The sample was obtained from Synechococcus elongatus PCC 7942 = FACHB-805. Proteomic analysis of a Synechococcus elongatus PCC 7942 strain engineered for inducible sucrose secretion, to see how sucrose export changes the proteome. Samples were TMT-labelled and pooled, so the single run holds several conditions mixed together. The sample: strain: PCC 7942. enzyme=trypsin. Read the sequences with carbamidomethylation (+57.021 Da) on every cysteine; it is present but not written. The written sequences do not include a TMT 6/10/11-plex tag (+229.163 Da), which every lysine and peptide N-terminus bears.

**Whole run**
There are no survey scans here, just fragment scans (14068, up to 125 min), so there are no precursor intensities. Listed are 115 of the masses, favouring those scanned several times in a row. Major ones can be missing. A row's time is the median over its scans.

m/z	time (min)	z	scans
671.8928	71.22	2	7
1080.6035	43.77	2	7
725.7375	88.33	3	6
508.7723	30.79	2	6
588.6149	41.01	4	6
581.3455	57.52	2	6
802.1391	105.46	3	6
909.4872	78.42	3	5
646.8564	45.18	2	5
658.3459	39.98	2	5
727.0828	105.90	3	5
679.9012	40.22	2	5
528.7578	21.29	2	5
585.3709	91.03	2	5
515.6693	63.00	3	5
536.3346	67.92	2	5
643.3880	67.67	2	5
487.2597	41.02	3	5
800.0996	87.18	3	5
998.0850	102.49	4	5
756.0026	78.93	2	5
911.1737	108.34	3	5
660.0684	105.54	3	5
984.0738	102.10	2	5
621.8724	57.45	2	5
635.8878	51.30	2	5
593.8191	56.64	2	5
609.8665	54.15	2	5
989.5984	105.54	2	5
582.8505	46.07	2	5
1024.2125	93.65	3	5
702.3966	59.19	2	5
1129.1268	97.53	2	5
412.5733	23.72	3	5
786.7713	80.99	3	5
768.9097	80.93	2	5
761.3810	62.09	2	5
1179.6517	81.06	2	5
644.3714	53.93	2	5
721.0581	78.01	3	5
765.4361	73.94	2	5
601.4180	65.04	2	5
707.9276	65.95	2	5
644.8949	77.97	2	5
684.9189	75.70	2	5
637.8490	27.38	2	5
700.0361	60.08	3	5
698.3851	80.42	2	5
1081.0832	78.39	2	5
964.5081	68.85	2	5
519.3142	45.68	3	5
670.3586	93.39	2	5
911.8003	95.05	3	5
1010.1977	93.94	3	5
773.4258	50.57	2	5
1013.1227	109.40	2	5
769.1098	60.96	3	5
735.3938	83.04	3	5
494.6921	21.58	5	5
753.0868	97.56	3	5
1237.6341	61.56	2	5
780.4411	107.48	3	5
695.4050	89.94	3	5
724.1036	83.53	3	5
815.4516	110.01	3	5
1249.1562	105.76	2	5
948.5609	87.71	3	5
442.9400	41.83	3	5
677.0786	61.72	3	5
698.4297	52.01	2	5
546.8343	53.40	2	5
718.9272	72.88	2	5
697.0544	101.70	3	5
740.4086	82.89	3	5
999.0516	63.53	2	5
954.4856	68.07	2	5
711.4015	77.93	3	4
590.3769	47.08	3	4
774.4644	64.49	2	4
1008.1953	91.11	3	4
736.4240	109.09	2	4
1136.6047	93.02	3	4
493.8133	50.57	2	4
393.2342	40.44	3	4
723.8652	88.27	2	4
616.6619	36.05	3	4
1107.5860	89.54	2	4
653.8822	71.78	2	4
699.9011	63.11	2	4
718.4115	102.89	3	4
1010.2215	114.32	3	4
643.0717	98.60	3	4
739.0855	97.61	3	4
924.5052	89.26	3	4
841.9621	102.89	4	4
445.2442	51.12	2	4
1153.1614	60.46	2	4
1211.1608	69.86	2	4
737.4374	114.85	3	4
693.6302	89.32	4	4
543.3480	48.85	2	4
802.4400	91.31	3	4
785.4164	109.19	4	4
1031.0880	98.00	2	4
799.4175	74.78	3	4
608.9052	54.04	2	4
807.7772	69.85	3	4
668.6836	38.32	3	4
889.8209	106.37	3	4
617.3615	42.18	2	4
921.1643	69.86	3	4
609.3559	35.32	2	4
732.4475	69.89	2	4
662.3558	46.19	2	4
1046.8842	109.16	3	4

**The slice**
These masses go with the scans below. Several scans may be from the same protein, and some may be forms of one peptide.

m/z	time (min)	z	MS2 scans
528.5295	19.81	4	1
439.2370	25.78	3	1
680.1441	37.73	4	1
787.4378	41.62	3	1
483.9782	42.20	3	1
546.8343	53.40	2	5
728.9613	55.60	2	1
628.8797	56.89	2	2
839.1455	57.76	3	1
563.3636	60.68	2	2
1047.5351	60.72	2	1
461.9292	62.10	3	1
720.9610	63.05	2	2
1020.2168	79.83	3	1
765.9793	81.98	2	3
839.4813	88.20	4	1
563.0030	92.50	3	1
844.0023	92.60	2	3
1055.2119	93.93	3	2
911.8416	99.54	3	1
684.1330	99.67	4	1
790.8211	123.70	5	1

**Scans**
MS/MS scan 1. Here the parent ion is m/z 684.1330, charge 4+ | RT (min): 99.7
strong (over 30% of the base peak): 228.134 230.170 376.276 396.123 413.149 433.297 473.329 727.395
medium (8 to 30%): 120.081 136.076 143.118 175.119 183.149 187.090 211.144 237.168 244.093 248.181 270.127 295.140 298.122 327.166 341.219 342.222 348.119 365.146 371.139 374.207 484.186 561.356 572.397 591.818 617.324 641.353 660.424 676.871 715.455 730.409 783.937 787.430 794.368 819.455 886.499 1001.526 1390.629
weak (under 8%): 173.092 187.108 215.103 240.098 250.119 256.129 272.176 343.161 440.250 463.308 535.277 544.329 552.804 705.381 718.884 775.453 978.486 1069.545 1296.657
Peptide matches:
- WSNLGVDVENNFAPLYIVPK (0.90)
Protein: DNA topoisomerase 1 (topA, P34185)
Peak assignments:
mz,ion
376.276,y1 +K
473.329,y2 +P
237.168,y2²⁺
572.397,y3 +V
617.324,b3 +WSN
730.409,b4 +L
787.430,b5 +G
886.499,b6 +V
1001.526,b7 +D
343.161,internal VEN
374.207,internal PLY
120.081,immonium F
136.076,immonium Y
230.170,cleaved tag

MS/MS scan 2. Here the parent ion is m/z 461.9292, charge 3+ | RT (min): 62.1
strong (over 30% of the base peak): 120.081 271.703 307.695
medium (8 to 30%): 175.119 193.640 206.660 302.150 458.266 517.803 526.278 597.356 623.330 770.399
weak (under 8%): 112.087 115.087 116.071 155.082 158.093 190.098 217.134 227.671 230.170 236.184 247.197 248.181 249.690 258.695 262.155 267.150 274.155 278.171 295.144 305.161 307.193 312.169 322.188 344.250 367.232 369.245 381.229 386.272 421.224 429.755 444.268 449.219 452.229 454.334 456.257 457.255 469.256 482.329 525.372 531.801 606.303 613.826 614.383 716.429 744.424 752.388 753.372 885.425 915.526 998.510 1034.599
Peptide matches:
- RIDFPGFFR (0.99)
Protein: DNA topoisomerase 1 (topA, P34185)
Peak assignments:
mz,ion
175.119,y1 +R
322.188,y2 +F
469.256,y3 +F
526.278,y4 +G
623.330,y5 +P
312.169,y5²⁺
770.399,y6 +F
885.425,y7 +D
998.510,y8 +I
386.272,b1 +R
193.640,b1²⁺
614.383,b3 +ID
307.695,b3²⁺
381.229,b4²⁺ +F
429.755,b5²⁺ +P
915.526,b6 +G
458.266,b6²⁺
531.801,b7²⁺ +F
158.093,y1-NH3
305.161,y2-NH3
452.229,y3-NH3
606.303,y5-NH3
753.372,y6-NH3
482.329,b2-NH3
597.356,b3-NH3
744.424,b4-NH3
456.257,parent-NH3³⁺
155.082,internal PG
267.150,internal FF-CO
295.144,internal FF
302.150,internal FPG
449.219,internal FPGF
112.087,immonium R-NH3
120.081,immonium F
230.170,cleaved tag

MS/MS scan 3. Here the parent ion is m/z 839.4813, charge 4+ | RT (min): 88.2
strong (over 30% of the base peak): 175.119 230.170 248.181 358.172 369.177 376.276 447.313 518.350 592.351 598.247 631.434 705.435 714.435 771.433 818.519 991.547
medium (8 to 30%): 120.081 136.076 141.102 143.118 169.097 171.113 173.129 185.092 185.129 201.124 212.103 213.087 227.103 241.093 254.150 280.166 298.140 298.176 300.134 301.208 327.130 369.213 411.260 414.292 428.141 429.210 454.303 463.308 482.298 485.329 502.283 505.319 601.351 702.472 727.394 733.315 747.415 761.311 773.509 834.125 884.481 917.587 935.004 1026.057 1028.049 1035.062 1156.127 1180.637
Peptide matches:
- VNASLPEDEKPETISLETAVAALAAK (0.99)
Protein: DNA topoisomerase 1 (topA, P34185)
Peak assignments:
mz,ion
376.276,y1 +K
447.313,y2 +A
518.350,y3 +A
631.434,y4 +L
702.472,y5 +A
773.509,y6 +A
601.351,b4
714.435,b5 +L
771.433,b10²⁺
884.481,b12²⁺ +PE
935.004,b13²⁺ +T
991.547,b14²⁺ +I
1035.062,b15²⁺ +S
1156.127,b17²⁺ +LE
1026.057,b15-H2O²⁺
280.166,internal SLP-H2O
298.176,internal SLP
369.213,internal ASLP
230.170,cleaved tag

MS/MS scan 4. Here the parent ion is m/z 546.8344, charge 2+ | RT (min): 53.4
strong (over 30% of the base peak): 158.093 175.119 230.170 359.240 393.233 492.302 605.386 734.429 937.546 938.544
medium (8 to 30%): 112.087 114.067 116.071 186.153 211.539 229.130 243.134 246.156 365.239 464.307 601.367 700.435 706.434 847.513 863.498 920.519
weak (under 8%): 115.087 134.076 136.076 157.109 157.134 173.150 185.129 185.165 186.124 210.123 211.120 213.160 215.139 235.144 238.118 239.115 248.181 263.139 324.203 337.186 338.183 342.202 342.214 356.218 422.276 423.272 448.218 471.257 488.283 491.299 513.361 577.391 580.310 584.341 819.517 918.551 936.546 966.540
Peptide matches:
- LIGLYER (0.75)
Protein: Transaldolase (tal, Q5N127), if the peptide is right
Peak assignments:
mz,ion
175.119,y1 +R
580.310,y4 +LYE
513.361,b3 +LIG
918.551,b6 +LYE
157.109,y1-H2O
158.093,y1-NH3
112.087,immonium R-NH3
136.076,immonium Y
230.170,cleaved tag

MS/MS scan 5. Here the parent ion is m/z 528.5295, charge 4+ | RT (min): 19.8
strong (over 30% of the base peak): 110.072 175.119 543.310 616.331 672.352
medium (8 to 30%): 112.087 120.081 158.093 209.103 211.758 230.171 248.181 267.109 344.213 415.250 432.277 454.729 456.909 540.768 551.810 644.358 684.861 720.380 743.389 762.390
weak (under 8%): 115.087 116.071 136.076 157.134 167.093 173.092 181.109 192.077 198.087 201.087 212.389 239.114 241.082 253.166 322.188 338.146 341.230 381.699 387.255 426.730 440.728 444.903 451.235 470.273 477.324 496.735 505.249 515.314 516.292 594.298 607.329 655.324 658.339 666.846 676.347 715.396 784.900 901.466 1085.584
Peptide matches:
- NAQEAHEAIRPAGNTFR (0.99)
Protein: DNA topoisomerase 1 (topA, P34185)
Peak assignments:
mz,ion
175.119,y1 +R
322.188,y2 +F
594.298,y5 +GNT
762.390,y7 +PA
381.699,y7²⁺
516.292,y9²⁺ +IR
551.810,y10²⁺ +A
616.331,y11²⁺ +E
684.861,y12²⁺ +H
456.909,y12³⁺
720.380,y13²⁺ +A
784.900,y14²⁺ +E
344.213,b1 +N
415.250,b2 +A
543.310,b3 +Q
672.352,b4 +E
743.389,b5 +A
440.728,b6²⁺ +H
505.249,b7²⁺ +E
540.768,b8²⁺ +A
158.093,y1-NH3
901.466,y8-NH3
451.235,y8-NH3²⁺
1085.584,y10-NH3
607.329,y11-H2O²⁺
676.347,y12-NH3²⁺
655.324,b4-NH3
496.735,b7-NH3²⁺
666.846,b10-NH3²⁺
387.255,a2
515.314,a3
644.358,a4
715.396,a5
173.092,internal EA-CO
181.109,internal AH-CO
201.087,internal EA
209.103,internal AH
239.114,internal HE-CO
267.109,internal HE
338.146,internal EAH
341.230,internal AIR
470.273,internal EAIR
110.072,immonium H
112.087,immonium R-NH3
120.081,immonium F
230.171,cleaved tag

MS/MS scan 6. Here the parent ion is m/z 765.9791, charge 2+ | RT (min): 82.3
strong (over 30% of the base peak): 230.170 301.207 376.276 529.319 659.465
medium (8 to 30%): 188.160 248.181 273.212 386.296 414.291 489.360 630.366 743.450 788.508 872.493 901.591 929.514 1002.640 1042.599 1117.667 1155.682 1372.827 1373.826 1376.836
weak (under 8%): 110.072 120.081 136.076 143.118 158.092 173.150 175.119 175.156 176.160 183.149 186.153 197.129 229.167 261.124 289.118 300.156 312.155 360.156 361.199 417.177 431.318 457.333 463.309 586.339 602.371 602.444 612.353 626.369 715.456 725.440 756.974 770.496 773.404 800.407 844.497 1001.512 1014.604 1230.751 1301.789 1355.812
Peptide matches:
- AIDTLEGLLK (0.99)
Protein: Transaldolase (tal, Q5N127)
Peak assignments:
mz,ion
376.276,y1 +K
489.360,y2 +L
602.444,y3 +L
659.465,y4 +G
788.508,y5 +E
901.591,y6 +L
1002.640,y7 +T
1117.667,y8 +D
1230.751,y9 +I
301.207,b1 +A
414.291,b2 +I
529.319,b3 +D
630.366,b4 +T
743.450,b5 +L
872.493,b6 +E
929.514,b7 +G
1042.599,b8 +L
1155.682,b9 +L
770.496,y5-H2O
612.353,b4-H2O
725.440,b5-H2O
273.212,a1
386.296,a2
602.371,a4
715.456,a5
844.497,a6
1014.604,a8
756.974,parent-H2O²⁺
300.156,internal LEG
230.170,cleaved tag

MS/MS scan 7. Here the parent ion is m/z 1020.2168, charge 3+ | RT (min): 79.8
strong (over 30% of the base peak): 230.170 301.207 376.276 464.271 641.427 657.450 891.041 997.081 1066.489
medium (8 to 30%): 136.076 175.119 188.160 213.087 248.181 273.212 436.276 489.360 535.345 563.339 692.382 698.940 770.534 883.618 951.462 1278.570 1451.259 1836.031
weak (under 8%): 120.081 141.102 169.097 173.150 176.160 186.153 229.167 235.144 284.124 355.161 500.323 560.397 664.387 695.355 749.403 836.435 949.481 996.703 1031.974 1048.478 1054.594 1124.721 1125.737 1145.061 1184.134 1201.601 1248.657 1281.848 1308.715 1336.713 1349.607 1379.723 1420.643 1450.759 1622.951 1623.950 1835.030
Peptide matches:
- AYVEGSDDPDAALEDREILLPALK (0.99)
Protein: DNA topoisomerase 1 (topA, P34185)
Peak assignments:
mz,ion
376.276,y1 +K
489.360,y2 +L
560.397,y3 +A
657.450,y4 +P
770.534,y5 +L
883.618,y6 +L
996.703,y7 +I
1125.737,y8 +E
1281.848,y9 +R
641.427,y9²⁺
698.940,y10²⁺ +D
891.041,y14²⁺
997.081,y16²⁺ +PD
1054.594,y17²⁺ +D
1184.134,y20²⁺ +GSD
1248.657,y21²⁺ +E
1379.723,y23²⁺ +YV
301.207,b1 +A
464.271,b2 +Y
563.339,b3 +V
692.382,b4 +E
749.403,b5 +G
836.435,b6 +S
951.462,b7 +D
1066.489,b8 +D
1278.570,b10 +PD
1349.607,b11 +A
1420.643,b12 +A
1031.974,b17²⁺
1145.061,b19²⁺ +IL
1201.601,b20²⁺ +L
1048.478,b8-H2O
273.212,a1
436.276,a2
535.345,a3
664.387,a4
141.102,internal PA-CO
169.097,internal PA
213.087,internal DP
284.124,internal PDA
355.161,internal PDAA
136.076,immonium Y
230.170,cleaved tag

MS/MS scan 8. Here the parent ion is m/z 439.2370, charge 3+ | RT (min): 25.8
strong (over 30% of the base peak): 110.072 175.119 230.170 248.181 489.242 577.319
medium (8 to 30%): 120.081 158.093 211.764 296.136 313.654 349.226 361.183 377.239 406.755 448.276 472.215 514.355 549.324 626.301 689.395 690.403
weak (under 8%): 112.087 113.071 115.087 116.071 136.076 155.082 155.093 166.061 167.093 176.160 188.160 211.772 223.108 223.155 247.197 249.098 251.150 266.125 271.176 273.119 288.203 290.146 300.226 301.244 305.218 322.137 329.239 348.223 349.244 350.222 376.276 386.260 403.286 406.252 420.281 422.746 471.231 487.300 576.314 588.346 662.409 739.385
Peptide matches:
- FAELHQADR (0.99)
Protein: Transaldolase (tal, Q5N127)
Peak assignments:
mz,ion
175.119,y1 +R
290.146,y2 +D
361.183,y3 +A
489.242,y4 +Q
626.301,y5 +H
313.654,y5²⁺
739.385,y6 +L
377.239,b1 +F
448.276,b2 +A
577.319,b3 +E
690.403,b4 +L
158.093,y1-NH3
273.119,y2-NH3
471.231,y4-H2O
472.215,y4-NH3
349.244,a1
420.281,a2
549.324,a3
662.409,a4
223.155,internal LH-CO
251.150,internal LH
266.125,internal HQ
110.072,immonium H
112.087,immonium R-NH3
120.081,immonium F
230.170,cleaved tag

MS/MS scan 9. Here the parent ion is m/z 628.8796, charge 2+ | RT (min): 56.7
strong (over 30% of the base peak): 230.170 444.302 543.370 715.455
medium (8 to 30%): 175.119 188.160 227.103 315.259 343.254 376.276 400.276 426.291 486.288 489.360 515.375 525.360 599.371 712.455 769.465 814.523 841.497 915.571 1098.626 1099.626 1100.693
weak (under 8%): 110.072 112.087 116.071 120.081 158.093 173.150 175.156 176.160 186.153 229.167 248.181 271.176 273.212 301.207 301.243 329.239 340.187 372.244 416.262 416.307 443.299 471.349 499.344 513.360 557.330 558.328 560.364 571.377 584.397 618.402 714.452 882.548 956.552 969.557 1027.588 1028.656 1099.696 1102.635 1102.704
Peptide matches:
- AANLLEQLR (0.99)
Protein: Transaldolase (tal, Q5N127)
Peak assignments:
mz,ion
175.119,y1 +R
416.262,y3 +QL
956.552,y8
301.207,b1 +A
372.244,b2 +A
486.288,b3 +N
599.371,b4 +L
712.455,b5 +L
841.497,b6 +E
969.557,b7 +Q
158.093,y1-NH3
271.176,y2-NH3
273.212,a1
571.377,a4
112.087,immonium R-NH3
230.170,cleaved tag
Another precursor seems to contribute: LTVPEIK [z=2] - y1 376.276, b2 444.302, y2 489.360, b3 543.370, y3 618.402, y4 715.455, b5 769.465, y5 814.523, b6 882.548, y6 915.571

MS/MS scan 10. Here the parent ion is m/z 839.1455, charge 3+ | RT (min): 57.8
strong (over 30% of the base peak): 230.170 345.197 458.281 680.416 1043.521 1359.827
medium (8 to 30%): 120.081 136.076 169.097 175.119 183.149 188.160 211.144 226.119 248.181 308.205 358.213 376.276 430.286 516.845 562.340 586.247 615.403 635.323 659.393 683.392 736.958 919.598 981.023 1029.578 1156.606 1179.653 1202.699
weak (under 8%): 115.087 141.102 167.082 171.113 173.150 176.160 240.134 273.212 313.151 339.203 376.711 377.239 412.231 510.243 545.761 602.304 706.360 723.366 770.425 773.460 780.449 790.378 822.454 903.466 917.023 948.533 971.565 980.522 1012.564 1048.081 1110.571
Peptide matches:
- DLPQSASDIPTELKGEK (0.99)
Protein: DNA topoisomerase 1 (topA, P34185)
Peak assignments:
mz,ion
376.276,y1 +K
562.340,y3 +GE
919.598,y4 +K
516.845,y5²⁺ +L
1359.827,y8 +PTE
680.416,y8²⁺
736.958,y9²⁺ +I
917.023,y13²⁺
1029.578,y15²⁺ +PQ
345.197,b1 +D
458.281,b2 +L
683.392,b4 +PQ
770.425,b5 +S
1043.521,b8 +ASD
1156.606,b9 +I
430.286,a2
183.149,internal LP-CO
211.144,internal LP
226.119,internal PQ
313.151,internal PQS
339.203,internal LPQ
586.247,internal PQSASD
230.170,cleaved tag

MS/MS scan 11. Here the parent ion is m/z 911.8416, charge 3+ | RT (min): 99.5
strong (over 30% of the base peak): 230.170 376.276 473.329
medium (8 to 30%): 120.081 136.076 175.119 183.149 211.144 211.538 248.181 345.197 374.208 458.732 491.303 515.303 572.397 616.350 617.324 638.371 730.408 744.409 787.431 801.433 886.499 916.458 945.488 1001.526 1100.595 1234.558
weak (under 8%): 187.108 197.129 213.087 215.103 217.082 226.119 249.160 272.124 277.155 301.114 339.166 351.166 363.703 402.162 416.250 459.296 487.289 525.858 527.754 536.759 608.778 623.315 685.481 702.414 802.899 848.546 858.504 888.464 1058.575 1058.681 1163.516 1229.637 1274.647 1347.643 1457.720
Same neutral mass as scan 1, at another charge and at about the same time. Recurring here: scan 1's b3, b4, b5, b6, b7, y1, y2 and y3.
Peptide matches:
- WSNLGVDVENNFAPLYIVPK (0.99)
Protein: DNA topoisomerase 1 (topA, P34185)
Peak assignments:
mz,ion
376.276,y1 +K
473.329,y2 +P
572.397,y3 +V
685.481,y4 +I
848.546,y5 +Y
1058.681,y7 +PL
744.409,y18³⁺
416.250,b1 +W
617.324,b3 +SN
730.408,b4 +L
787.431,b5 +G
886.499,b6 +V
1001.526,b7 +D
1100.595,b8 +V
1229.637,b9 +E
1457.720,b11 +NN
702.414,a4
858.504,a6
183.149,internal PL-CO
187.108,internal VD-CO
197.129,internal VP
211.144,internal PL
215.103,internal VD
249.160,internal LY-CO
272.124,internal GVD
277.155,internal LY
374.208,internal PLY
487.289,internal PLYI
120.081,immonium F
136.076,immonium Y
230.170,cleaved tag

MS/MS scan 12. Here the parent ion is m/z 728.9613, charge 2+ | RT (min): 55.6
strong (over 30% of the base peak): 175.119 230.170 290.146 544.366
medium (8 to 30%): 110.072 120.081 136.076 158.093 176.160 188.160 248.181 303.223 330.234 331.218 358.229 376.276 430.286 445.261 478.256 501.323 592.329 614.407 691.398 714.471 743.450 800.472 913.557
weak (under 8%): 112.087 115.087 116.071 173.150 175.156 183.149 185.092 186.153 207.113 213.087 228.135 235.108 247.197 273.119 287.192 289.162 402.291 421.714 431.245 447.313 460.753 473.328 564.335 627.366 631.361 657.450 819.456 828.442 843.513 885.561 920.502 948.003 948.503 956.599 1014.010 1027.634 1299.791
Peptide matches:
- TVALEGLPAK (0.99)
Protein: DNA topoisomerase 1 (topA, P34185)
Peak assignments:
mz,ion
376.276,y1 +K
447.313,y2 +A
544.366,y3 +P
657.450,y4 +L
714.471,y5 +G
843.513,y6 +E
956.599,y7 +L
1027.634,y8 +A
331.218,b1 +T
430.286,b2 +V
501.323,b3 +A
614.407,b4 +L
743.450,b5 +E
800.472,b6 +G
913.557,b7 +L
303.223,a1
402.291,a2
473.328,a3
885.561,a7
230.170,cleaved tag
Another precursor seems to contribute: QSFVQELSDKASDDR [z=3] - y1 175.119, y2 290.146, b2 445.261, b3 592.329, b4 691.398, b5 819.456, y6 920.502, b6 948.503

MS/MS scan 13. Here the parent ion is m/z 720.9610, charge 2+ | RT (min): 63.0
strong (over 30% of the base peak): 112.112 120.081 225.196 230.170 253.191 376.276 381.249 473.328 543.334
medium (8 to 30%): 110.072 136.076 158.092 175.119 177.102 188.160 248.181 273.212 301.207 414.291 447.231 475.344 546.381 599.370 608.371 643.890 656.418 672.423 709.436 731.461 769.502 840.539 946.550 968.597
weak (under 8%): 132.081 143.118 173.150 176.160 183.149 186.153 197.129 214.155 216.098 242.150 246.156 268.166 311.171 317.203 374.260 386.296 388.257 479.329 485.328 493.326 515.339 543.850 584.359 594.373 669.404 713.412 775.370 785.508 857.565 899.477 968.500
Peptide matches:
- ALELLAQPK (0.99)
Protein: DNA topoisomerase 1 (topA, P34185)
Peak assignments:
mz,ion
376.276,y1 +K
473.328,y2 +P
672.423,y4 +AQ
785.508,y5 +L
301.207,b1 +A
414.291,b2 +L
543.334,b3 +E
656.418,b4 +L
769.502,b5 +L
840.539,b6 +A
968.597,b7 +Q
584.359,y3-NH3
273.212,a1
386.296,a2
515.339,a3
230.170,cleaved tag

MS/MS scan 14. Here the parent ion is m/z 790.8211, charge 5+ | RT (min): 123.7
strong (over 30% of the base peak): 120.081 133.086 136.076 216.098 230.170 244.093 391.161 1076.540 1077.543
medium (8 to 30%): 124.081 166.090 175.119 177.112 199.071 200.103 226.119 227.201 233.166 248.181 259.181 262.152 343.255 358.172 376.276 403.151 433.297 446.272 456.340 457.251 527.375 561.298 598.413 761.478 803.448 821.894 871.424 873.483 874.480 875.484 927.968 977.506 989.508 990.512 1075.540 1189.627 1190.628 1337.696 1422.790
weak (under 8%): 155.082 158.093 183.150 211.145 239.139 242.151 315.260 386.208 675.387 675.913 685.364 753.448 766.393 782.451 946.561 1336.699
Peptide matches:
- EYVLPSFEVQLEPEEKFYYIDDPDGLK (0.60)
- LAIATLIGGGLAAAAANTLNCLYDRDIDAIM[Oxidation]ERTR as its M+1 isotope (0.10)
Protein: Complement C3 (C3, Q2UVX4, Bos taurus), a common contaminant, if the peptide is right
Peak assignments (best match):
mz,ion
376.276,y1 +K
873.483,y6
120.081,immonium F
136.076,immonium Y
230.170,cleaved tag

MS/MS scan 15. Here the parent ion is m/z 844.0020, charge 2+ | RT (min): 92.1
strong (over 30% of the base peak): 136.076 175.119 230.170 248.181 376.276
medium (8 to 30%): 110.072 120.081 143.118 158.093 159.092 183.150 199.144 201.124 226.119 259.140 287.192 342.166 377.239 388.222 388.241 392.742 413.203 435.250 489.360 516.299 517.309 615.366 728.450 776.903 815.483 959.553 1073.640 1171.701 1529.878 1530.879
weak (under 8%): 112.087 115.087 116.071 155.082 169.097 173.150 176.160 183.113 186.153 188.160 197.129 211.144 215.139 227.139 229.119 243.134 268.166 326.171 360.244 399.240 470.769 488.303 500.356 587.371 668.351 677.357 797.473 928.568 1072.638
Peptide matches:
- GTQVISLLEQLTR (0.99)
Protein: Ribosome-binding factor A (rbfA, Q31RD2)
Peak assignments:
mz,ion
175.119,y1 +R
517.309,y4 +QLT
959.553,y8
1072.638,y9 +I
1171.701,y10 +V
287.192,b1 +G
388.241,b2 +T
516.299,b3 +Q
615.366,b4 +V
728.450,b5 +I
815.483,b6 +S
928.568,b7 +L
158.093,y1-NH3
259.140,y2-NH3
797.473,b6-H2O
360.244,a2
488.303,a3
587.371,a4
112.087,immonium R-NH3
230.170,cleaved tag
1073.640,y9 13C

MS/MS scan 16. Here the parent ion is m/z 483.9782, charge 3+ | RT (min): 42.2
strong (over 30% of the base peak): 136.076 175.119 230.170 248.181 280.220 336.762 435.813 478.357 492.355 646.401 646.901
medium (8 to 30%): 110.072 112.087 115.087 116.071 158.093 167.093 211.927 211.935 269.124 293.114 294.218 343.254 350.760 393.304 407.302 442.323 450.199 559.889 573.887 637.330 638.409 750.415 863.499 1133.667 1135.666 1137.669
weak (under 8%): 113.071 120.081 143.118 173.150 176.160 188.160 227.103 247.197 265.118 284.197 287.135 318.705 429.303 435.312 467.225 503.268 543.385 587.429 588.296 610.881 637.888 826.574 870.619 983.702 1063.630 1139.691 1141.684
Peptide matches:
- KLIGLYER (0.99)
Protein: Transaldolase (tal, Q5N127)
Peak assignments:
mz,ion
175.119,y1 +R
467.225,y3 +YE
637.330,y5 +GL
750.415,y6 +I
863.499,y7 +L
587.429,b1 +K
294.218,b1²⁺
350.760,b2²⁺ +L
407.302,b3²⁺ +I
870.619,b4 +G
435.813,b4²⁺
983.702,b5 +L
492.355,b5²⁺
573.887,b6²⁺ +Y
638.409,b7²⁺ +E
158.093,y1-NH3
287.135,y2-NH3
450.199,y3-NH3
265.118,internal YE-CO
284.197,internal LIG
293.114,internal YE
112.087,immonium R-NH3
136.076,immonium Y
230.170,cleaved tag

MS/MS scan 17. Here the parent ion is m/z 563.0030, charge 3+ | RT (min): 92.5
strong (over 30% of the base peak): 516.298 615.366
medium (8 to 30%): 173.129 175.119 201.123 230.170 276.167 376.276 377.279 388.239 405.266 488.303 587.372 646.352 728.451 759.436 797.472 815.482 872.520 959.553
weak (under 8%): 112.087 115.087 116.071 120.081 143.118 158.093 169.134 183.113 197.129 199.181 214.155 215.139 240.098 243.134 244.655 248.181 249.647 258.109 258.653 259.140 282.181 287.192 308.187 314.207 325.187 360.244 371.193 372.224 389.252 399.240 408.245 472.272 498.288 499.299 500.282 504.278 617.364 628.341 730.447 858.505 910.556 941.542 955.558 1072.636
Same neutral mass as scan 15, in a different charge state and at about the same time. Recurring here: that scan's b2, b3, b4, b5, b6, y1, y8 and y9.
Peptide matches:
- GTQVISLLEQLTR (0.99)
Protein: Ribosome-binding factor A (rbfA, Q31RD2)
Peak assignments:
mz,ion
175.119,y1 +R
276.167,y2 +T
389.252,y3 +L
646.352,y5 +EQ
759.436,y6 +L
872.520,y7 +L
959.553,y8 +S
1072.636,y9 +I
287.192,b1 +G
388.239,b2 +T
516.298,b3 +Q
615.366,b4 +V
728.451,b5 +I
815.482,b6 +S
158.093,y1-NH3
259.140,y2-NH3
372.224,y3-NH3
499.299,y4-H2O
500.282,y4-NH3
628.341,y5-H2O
941.542,y8-H2O
498.288,b3-H2O
797.472,b6-H2O
910.556,b7-H2O
360.244,a2
488.303,a3
587.372,a4
173.129,internal IS-CO
183.113,internal IS-H2O
197.129,internal LT-H2O
201.123,internal IS
215.139,internal LT
240.098,internal EQ-H2O
243.134,internal LE
258.109,internal EQ
314.207,internal ISL
371.193,internal LEQ
112.087,immonium R-NH3
230.170,cleaved tag

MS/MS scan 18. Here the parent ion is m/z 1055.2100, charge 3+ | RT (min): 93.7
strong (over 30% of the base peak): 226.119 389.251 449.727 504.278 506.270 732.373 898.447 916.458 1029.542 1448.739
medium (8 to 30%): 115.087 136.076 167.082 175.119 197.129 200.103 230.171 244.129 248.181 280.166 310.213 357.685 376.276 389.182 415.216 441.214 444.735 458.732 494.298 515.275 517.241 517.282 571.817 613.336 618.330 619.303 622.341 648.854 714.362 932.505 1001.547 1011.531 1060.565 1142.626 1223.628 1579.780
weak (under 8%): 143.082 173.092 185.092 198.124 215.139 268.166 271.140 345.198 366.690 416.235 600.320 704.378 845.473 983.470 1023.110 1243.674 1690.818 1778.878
Peptide matches:
- DATTNPSLITAAAQMPQYQSIIDDTLR (0.99)
Protein: Transaldolase (tal, Q5N127)
Peak assignments:
mz,ion
175.119,y1 +R
389.251,y3 +TL
504.278,y4 +D
619.303,y5 +D
845.473,y7 +II
932.505,y8 +S
1060.565,y9 +Q
1223.628,y10 +Y
1448.739,y12 +PQ
1579.780,y13 +M
1778.878,y15 +AQ
345.198,b1 +D
416.235,b2 +A
517.282,b3 +T
618.330,b4 +T
732.373,b5 +N
916.458,b7 +PS
1029.542,b8 +L
1142.626,b9 +I
1243.674,b10 +T
244.129,y4-NH3²⁺
1690.818,y14-NH3
600.320,b4-H2O
714.362,b5-H2O
898.447,b7-H2O
1011.531,b8-H2O
704.378,a5
1001.547,a8
115.087,internal AA-CO
143.082,internal AA
167.082,internal PS-H2O
173.092,internal AT
185.092,internal PS
197.129,internal IT-H2O
198.124,internal PQ-CO
200.103,internal AQ
215.139,internal IT
226.119,internal PQ
271.140,internal AAQ
389.182,internal PQY
517.241,internal PQYQ
136.076,immonium Y
230.171,cleaved tag

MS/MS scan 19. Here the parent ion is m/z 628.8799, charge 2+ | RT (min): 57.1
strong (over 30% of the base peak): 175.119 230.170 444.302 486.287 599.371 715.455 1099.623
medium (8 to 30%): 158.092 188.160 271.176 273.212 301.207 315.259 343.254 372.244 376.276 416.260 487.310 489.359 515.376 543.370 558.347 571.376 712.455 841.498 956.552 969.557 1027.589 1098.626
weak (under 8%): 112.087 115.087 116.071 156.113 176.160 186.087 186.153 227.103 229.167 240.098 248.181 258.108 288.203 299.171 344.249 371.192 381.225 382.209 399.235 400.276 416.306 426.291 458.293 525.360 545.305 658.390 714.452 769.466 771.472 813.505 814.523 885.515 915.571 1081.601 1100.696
The same precursor as scan 9 and at about the same time. The peaks in common include that scan's b3, b4, b5, b6, b7, y1, y3 and y8.
Peptide matches:
- AANLLEQLR (0.99)
Protein: Transaldolase (tal, Q5N127)
Peak assignments:
mz,ion
175.119,y1 +R
288.203,y2 +L
416.260,y3 +Q
545.305,y4 +E
658.390,y5 +L
771.472,y6 +L
885.515,y7 +N
956.552,y8 +A
301.207,b1 +A
372.244,b2 +A
486.287,b3 +N
599.371,b4 +L
712.455,b5 +L
841.498,b6 +E
969.557,b7 +Q
158.092,y1-NH3
271.176,y2-NH3
399.235,y3-NH3
273.212,a1
344.249,a2
458.293,a3
571.376,a4
813.505,a6
299.171,internal ANL
371.192,internal LEQ
112.087,immonium R-NH3
230.170,cleaved tag
Another precursor seems to contribute: LTVPEIK [z=2] - y1 376.276, b2 444.302, y2 489.359, b3 543.370, y4 715.455, b5 769.466, y5 814.523, y6 915.571

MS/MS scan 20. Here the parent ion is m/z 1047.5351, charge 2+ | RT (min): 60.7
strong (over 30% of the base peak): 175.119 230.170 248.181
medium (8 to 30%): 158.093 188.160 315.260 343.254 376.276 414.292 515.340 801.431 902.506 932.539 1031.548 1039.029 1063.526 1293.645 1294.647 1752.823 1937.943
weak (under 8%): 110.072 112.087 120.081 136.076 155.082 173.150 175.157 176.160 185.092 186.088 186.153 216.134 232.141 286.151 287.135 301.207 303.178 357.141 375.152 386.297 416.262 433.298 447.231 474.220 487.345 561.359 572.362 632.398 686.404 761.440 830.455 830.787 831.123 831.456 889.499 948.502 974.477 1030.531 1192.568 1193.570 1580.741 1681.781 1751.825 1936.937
Peptide matches:
- LATGNDFDESTGQIIAGR (0.99)
Protein: DNA topoisomerase 1 (topA, P34185)
Peak assignments:
mz,ion
175.119,y1 +R
232.141,y2 +G
303.178,y3 +A
416.262,y4 +I
902.506,y9
1031.548,y10 +E
1293.645,y12 +FD
1751.825,y17
343.254,b1 +L
414.292,b2 +A
515.340,b3 +T
572.362,b4 +G
686.404,b5 +N
801.431,b6 +D
948.502,b7 +F
1063.526,b8 +D
1192.568,b9 +E
158.093,y1-NH3
286.151,y3-NH3
315.260,a1
386.297,a2
487.345,a3
1039.029,parent-NH3²⁺
186.088,internal GQ
287.135,internal TGQ
375.152,internal ESTG
112.087,immonium R-NH3
120.081,immonium F
230.170,cleaved tag
1193.570,b9 13C
1294.647,y12 13C

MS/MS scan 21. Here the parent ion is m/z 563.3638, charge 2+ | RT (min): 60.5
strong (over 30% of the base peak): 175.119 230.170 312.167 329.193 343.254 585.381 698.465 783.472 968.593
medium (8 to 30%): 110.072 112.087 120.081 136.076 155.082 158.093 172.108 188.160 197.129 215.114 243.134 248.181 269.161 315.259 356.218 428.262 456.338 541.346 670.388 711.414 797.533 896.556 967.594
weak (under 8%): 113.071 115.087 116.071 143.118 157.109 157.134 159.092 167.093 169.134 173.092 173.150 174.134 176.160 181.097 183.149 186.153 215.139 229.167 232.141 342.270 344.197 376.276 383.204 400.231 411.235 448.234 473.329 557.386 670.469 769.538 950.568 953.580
Peptide matches:
- ILEIVPGR (0.99)
Protein: Transaldolase (tal, Q5N127)
Peak assignments:
mz,ion
175.119,y1 +R
232.141,y2 +G
329.193,y3 +P
428.262,y4 +V
541.346,y5 +I
670.388,y6 +E
783.472,y7 +L
343.254,b1 +I
456.338,b2 +L
585.381,b3 +E
698.465,b4 +I
797.533,b5 +V
157.109,y1-H2O
158.093,y1-NH3
215.114,y2-NH3
312.167,y3-NH3
411.235,y4-NH3
315.259,a1
557.386,a3
670.469,a4
769.538,a5
155.082,internal PG
169.134,internal VP-CO
197.129,internal VP
215.139,internal LE-CO
243.134,internal LE
356.218,internal LEI
112.087,immonium R-NH3
230.170,cleaved tag

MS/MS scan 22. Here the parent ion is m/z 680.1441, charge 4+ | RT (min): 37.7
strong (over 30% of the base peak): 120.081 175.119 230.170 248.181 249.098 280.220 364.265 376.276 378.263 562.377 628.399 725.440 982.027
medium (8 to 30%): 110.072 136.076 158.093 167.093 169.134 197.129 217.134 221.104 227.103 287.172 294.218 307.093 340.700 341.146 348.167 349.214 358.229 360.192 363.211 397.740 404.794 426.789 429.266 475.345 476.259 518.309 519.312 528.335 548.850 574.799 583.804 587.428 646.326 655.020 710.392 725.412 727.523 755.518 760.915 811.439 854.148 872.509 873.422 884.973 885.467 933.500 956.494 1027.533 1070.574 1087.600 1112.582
Peptide matches:
- KPAPPFTTSTLQQESNRK (0.90)
Protein: DNA topoisomerase 1 (topA, P34185)
Peak assignments:
mz,ion
376.276,y1 +K
710.392,y10²⁺
760.915,y11²⁺ +T
811.439,y12²⁺ +T
884.973,y13²⁺ +F
933.500,y14²⁺ +P
982.027,y15²⁺ +P
655.020,y15³⁺
587.428,b1 +K
294.218,b1²⁺
755.518,b3 +PA
378.263,b3²⁺
426.789,b4²⁺ +P
548.850,b6²⁺ +PF
358.229,y4-H2O²⁺
727.523,a3
120.081,immonium F
230.170,cleaved tag
885.467,y13²⁺ 13C

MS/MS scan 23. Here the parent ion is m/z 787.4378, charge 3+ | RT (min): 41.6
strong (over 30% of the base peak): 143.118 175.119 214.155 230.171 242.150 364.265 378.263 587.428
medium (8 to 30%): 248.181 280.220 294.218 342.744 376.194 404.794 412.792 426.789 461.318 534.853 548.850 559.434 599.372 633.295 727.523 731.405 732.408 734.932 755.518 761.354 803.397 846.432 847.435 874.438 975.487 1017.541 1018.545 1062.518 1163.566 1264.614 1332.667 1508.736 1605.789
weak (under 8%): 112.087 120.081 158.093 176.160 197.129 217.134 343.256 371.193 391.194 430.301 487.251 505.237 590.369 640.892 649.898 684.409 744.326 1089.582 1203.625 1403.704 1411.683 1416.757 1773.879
Relative to scan 22, the neutral mass is about 357.26 Da lighter. Recurring here: that scan's b1, b1²⁺, b3, b3²⁺, b4²⁺ and b6²⁺. Moved by the same mass, divided by the ion's charge: scan 22's y15²⁺ to 803.397 (y14²⁺ here).
Peptide matches:
- KPAPPFTTSTLQQESNR (0.99)
Protein: DNA topoisomerase 1 (topA, P34185)
Peak assignments:
mz,ion
175.119,y1 +R
376.194,y3 +SN
505.237,y4 +E
633.295,y5 +Q
761.354,y6 +Q
874.438,y7 +L
975.487,y8 +T
1062.518,y9 +S
1163.566,y10 +T
1264.614,y11 +T
1411.683,y12 +F
1508.736,y13 +P
1605.789,y14 +P
803.397,y14²⁺
1773.879,y16 +PA
587.428,b1 +K
294.218,b1²⁺
342.744,b2²⁺ +P
755.518,b3 +A
378.263,b3²⁺
426.789,b4²⁺ +P
548.850,b6²⁺ +PF
599.372,b7²⁺ +T
649.898,b8²⁺ +T
158.093,y1-NH3
744.326,y6-NH3
590.369,b7-H2O²⁺
640.892,b8-H2O²⁺
684.409,b9-H2O²⁺
734.932,b10-H2O²⁺
559.434,a1
727.523,a3
214.155,internal LQ-CO
242.150,internal LQ
112.087,immonium R-NH3
120.081,immonium F
230.171,cleaved tag

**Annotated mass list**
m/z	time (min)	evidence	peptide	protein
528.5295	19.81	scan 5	NAQEAHEAIRPAGNTFR	topA
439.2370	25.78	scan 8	FAELHQADR	tal
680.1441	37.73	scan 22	KPAPPFTTSTLQQESNRK	topA
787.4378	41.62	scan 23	KPAPPFTTSTLQQESNR	topA
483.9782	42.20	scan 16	KLIGLYER	tal
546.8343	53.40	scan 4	LIGLYER (uncertain)	tal, if the peptide is right
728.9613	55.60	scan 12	TVALEGLPAK	topA
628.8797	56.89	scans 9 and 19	AANLLEQLR	tal
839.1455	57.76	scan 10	DLPQSASDIPTELKGEK	topA
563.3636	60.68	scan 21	ILEIVPGR	tal
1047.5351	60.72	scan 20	LATGNDFDESTGQIIAGR	topA
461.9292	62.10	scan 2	RIDFPGFFR	topA
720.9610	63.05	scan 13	ALELLAQPK	topA
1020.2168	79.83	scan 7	AYVEGSDDPDAALEDREILLPALK	topA
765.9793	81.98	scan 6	AIDTLEGLLK	tal
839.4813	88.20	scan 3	VNASLPEDEKPETISLETAVAALAAK	topA
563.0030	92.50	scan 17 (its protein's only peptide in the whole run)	GTQVISLLEQLTR	rbfA (rests on one peptide)
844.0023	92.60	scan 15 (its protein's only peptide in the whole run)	GTQVISLLEQLTR	rbfA (rests on one peptide)
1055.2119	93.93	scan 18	DATTNPSLITAAAQMPQYQSIIDDTLR	tal
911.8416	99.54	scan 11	WSNLGVDVENNFAPLYIVPK	topA
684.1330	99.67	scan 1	WSNLGVDVENNFAPLYIVPK	topA
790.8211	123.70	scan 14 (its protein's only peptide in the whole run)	EYVLPSFEVQLEPEEKFYYIDDPDGLK (uncertain)	C3 of Bos taurus, a contaminant, if the peptide is right (rests on one peptide)

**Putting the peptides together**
- Scans 1, 2, 3, 5, 7, 10, 11, 12, 13, 20, 22 and 23: 11 peptides of DNA topoisomerase 1 (topA, P34185). These scans cover residues 35-71, 228-245, 280-297, 362-378, 430-462, 600-609, 771-779 and 818-843 of its 883 residues.
- Scans 6, 8, 9, 16, 18, 19 and 21: 6 peptides of Transaldolase (tal, Q5N127). These scans cover residues 2-10, 32-58, 89-96, 118-125, 287-295 and 311-320 of its 397 residues. Scan 4 may belong here too.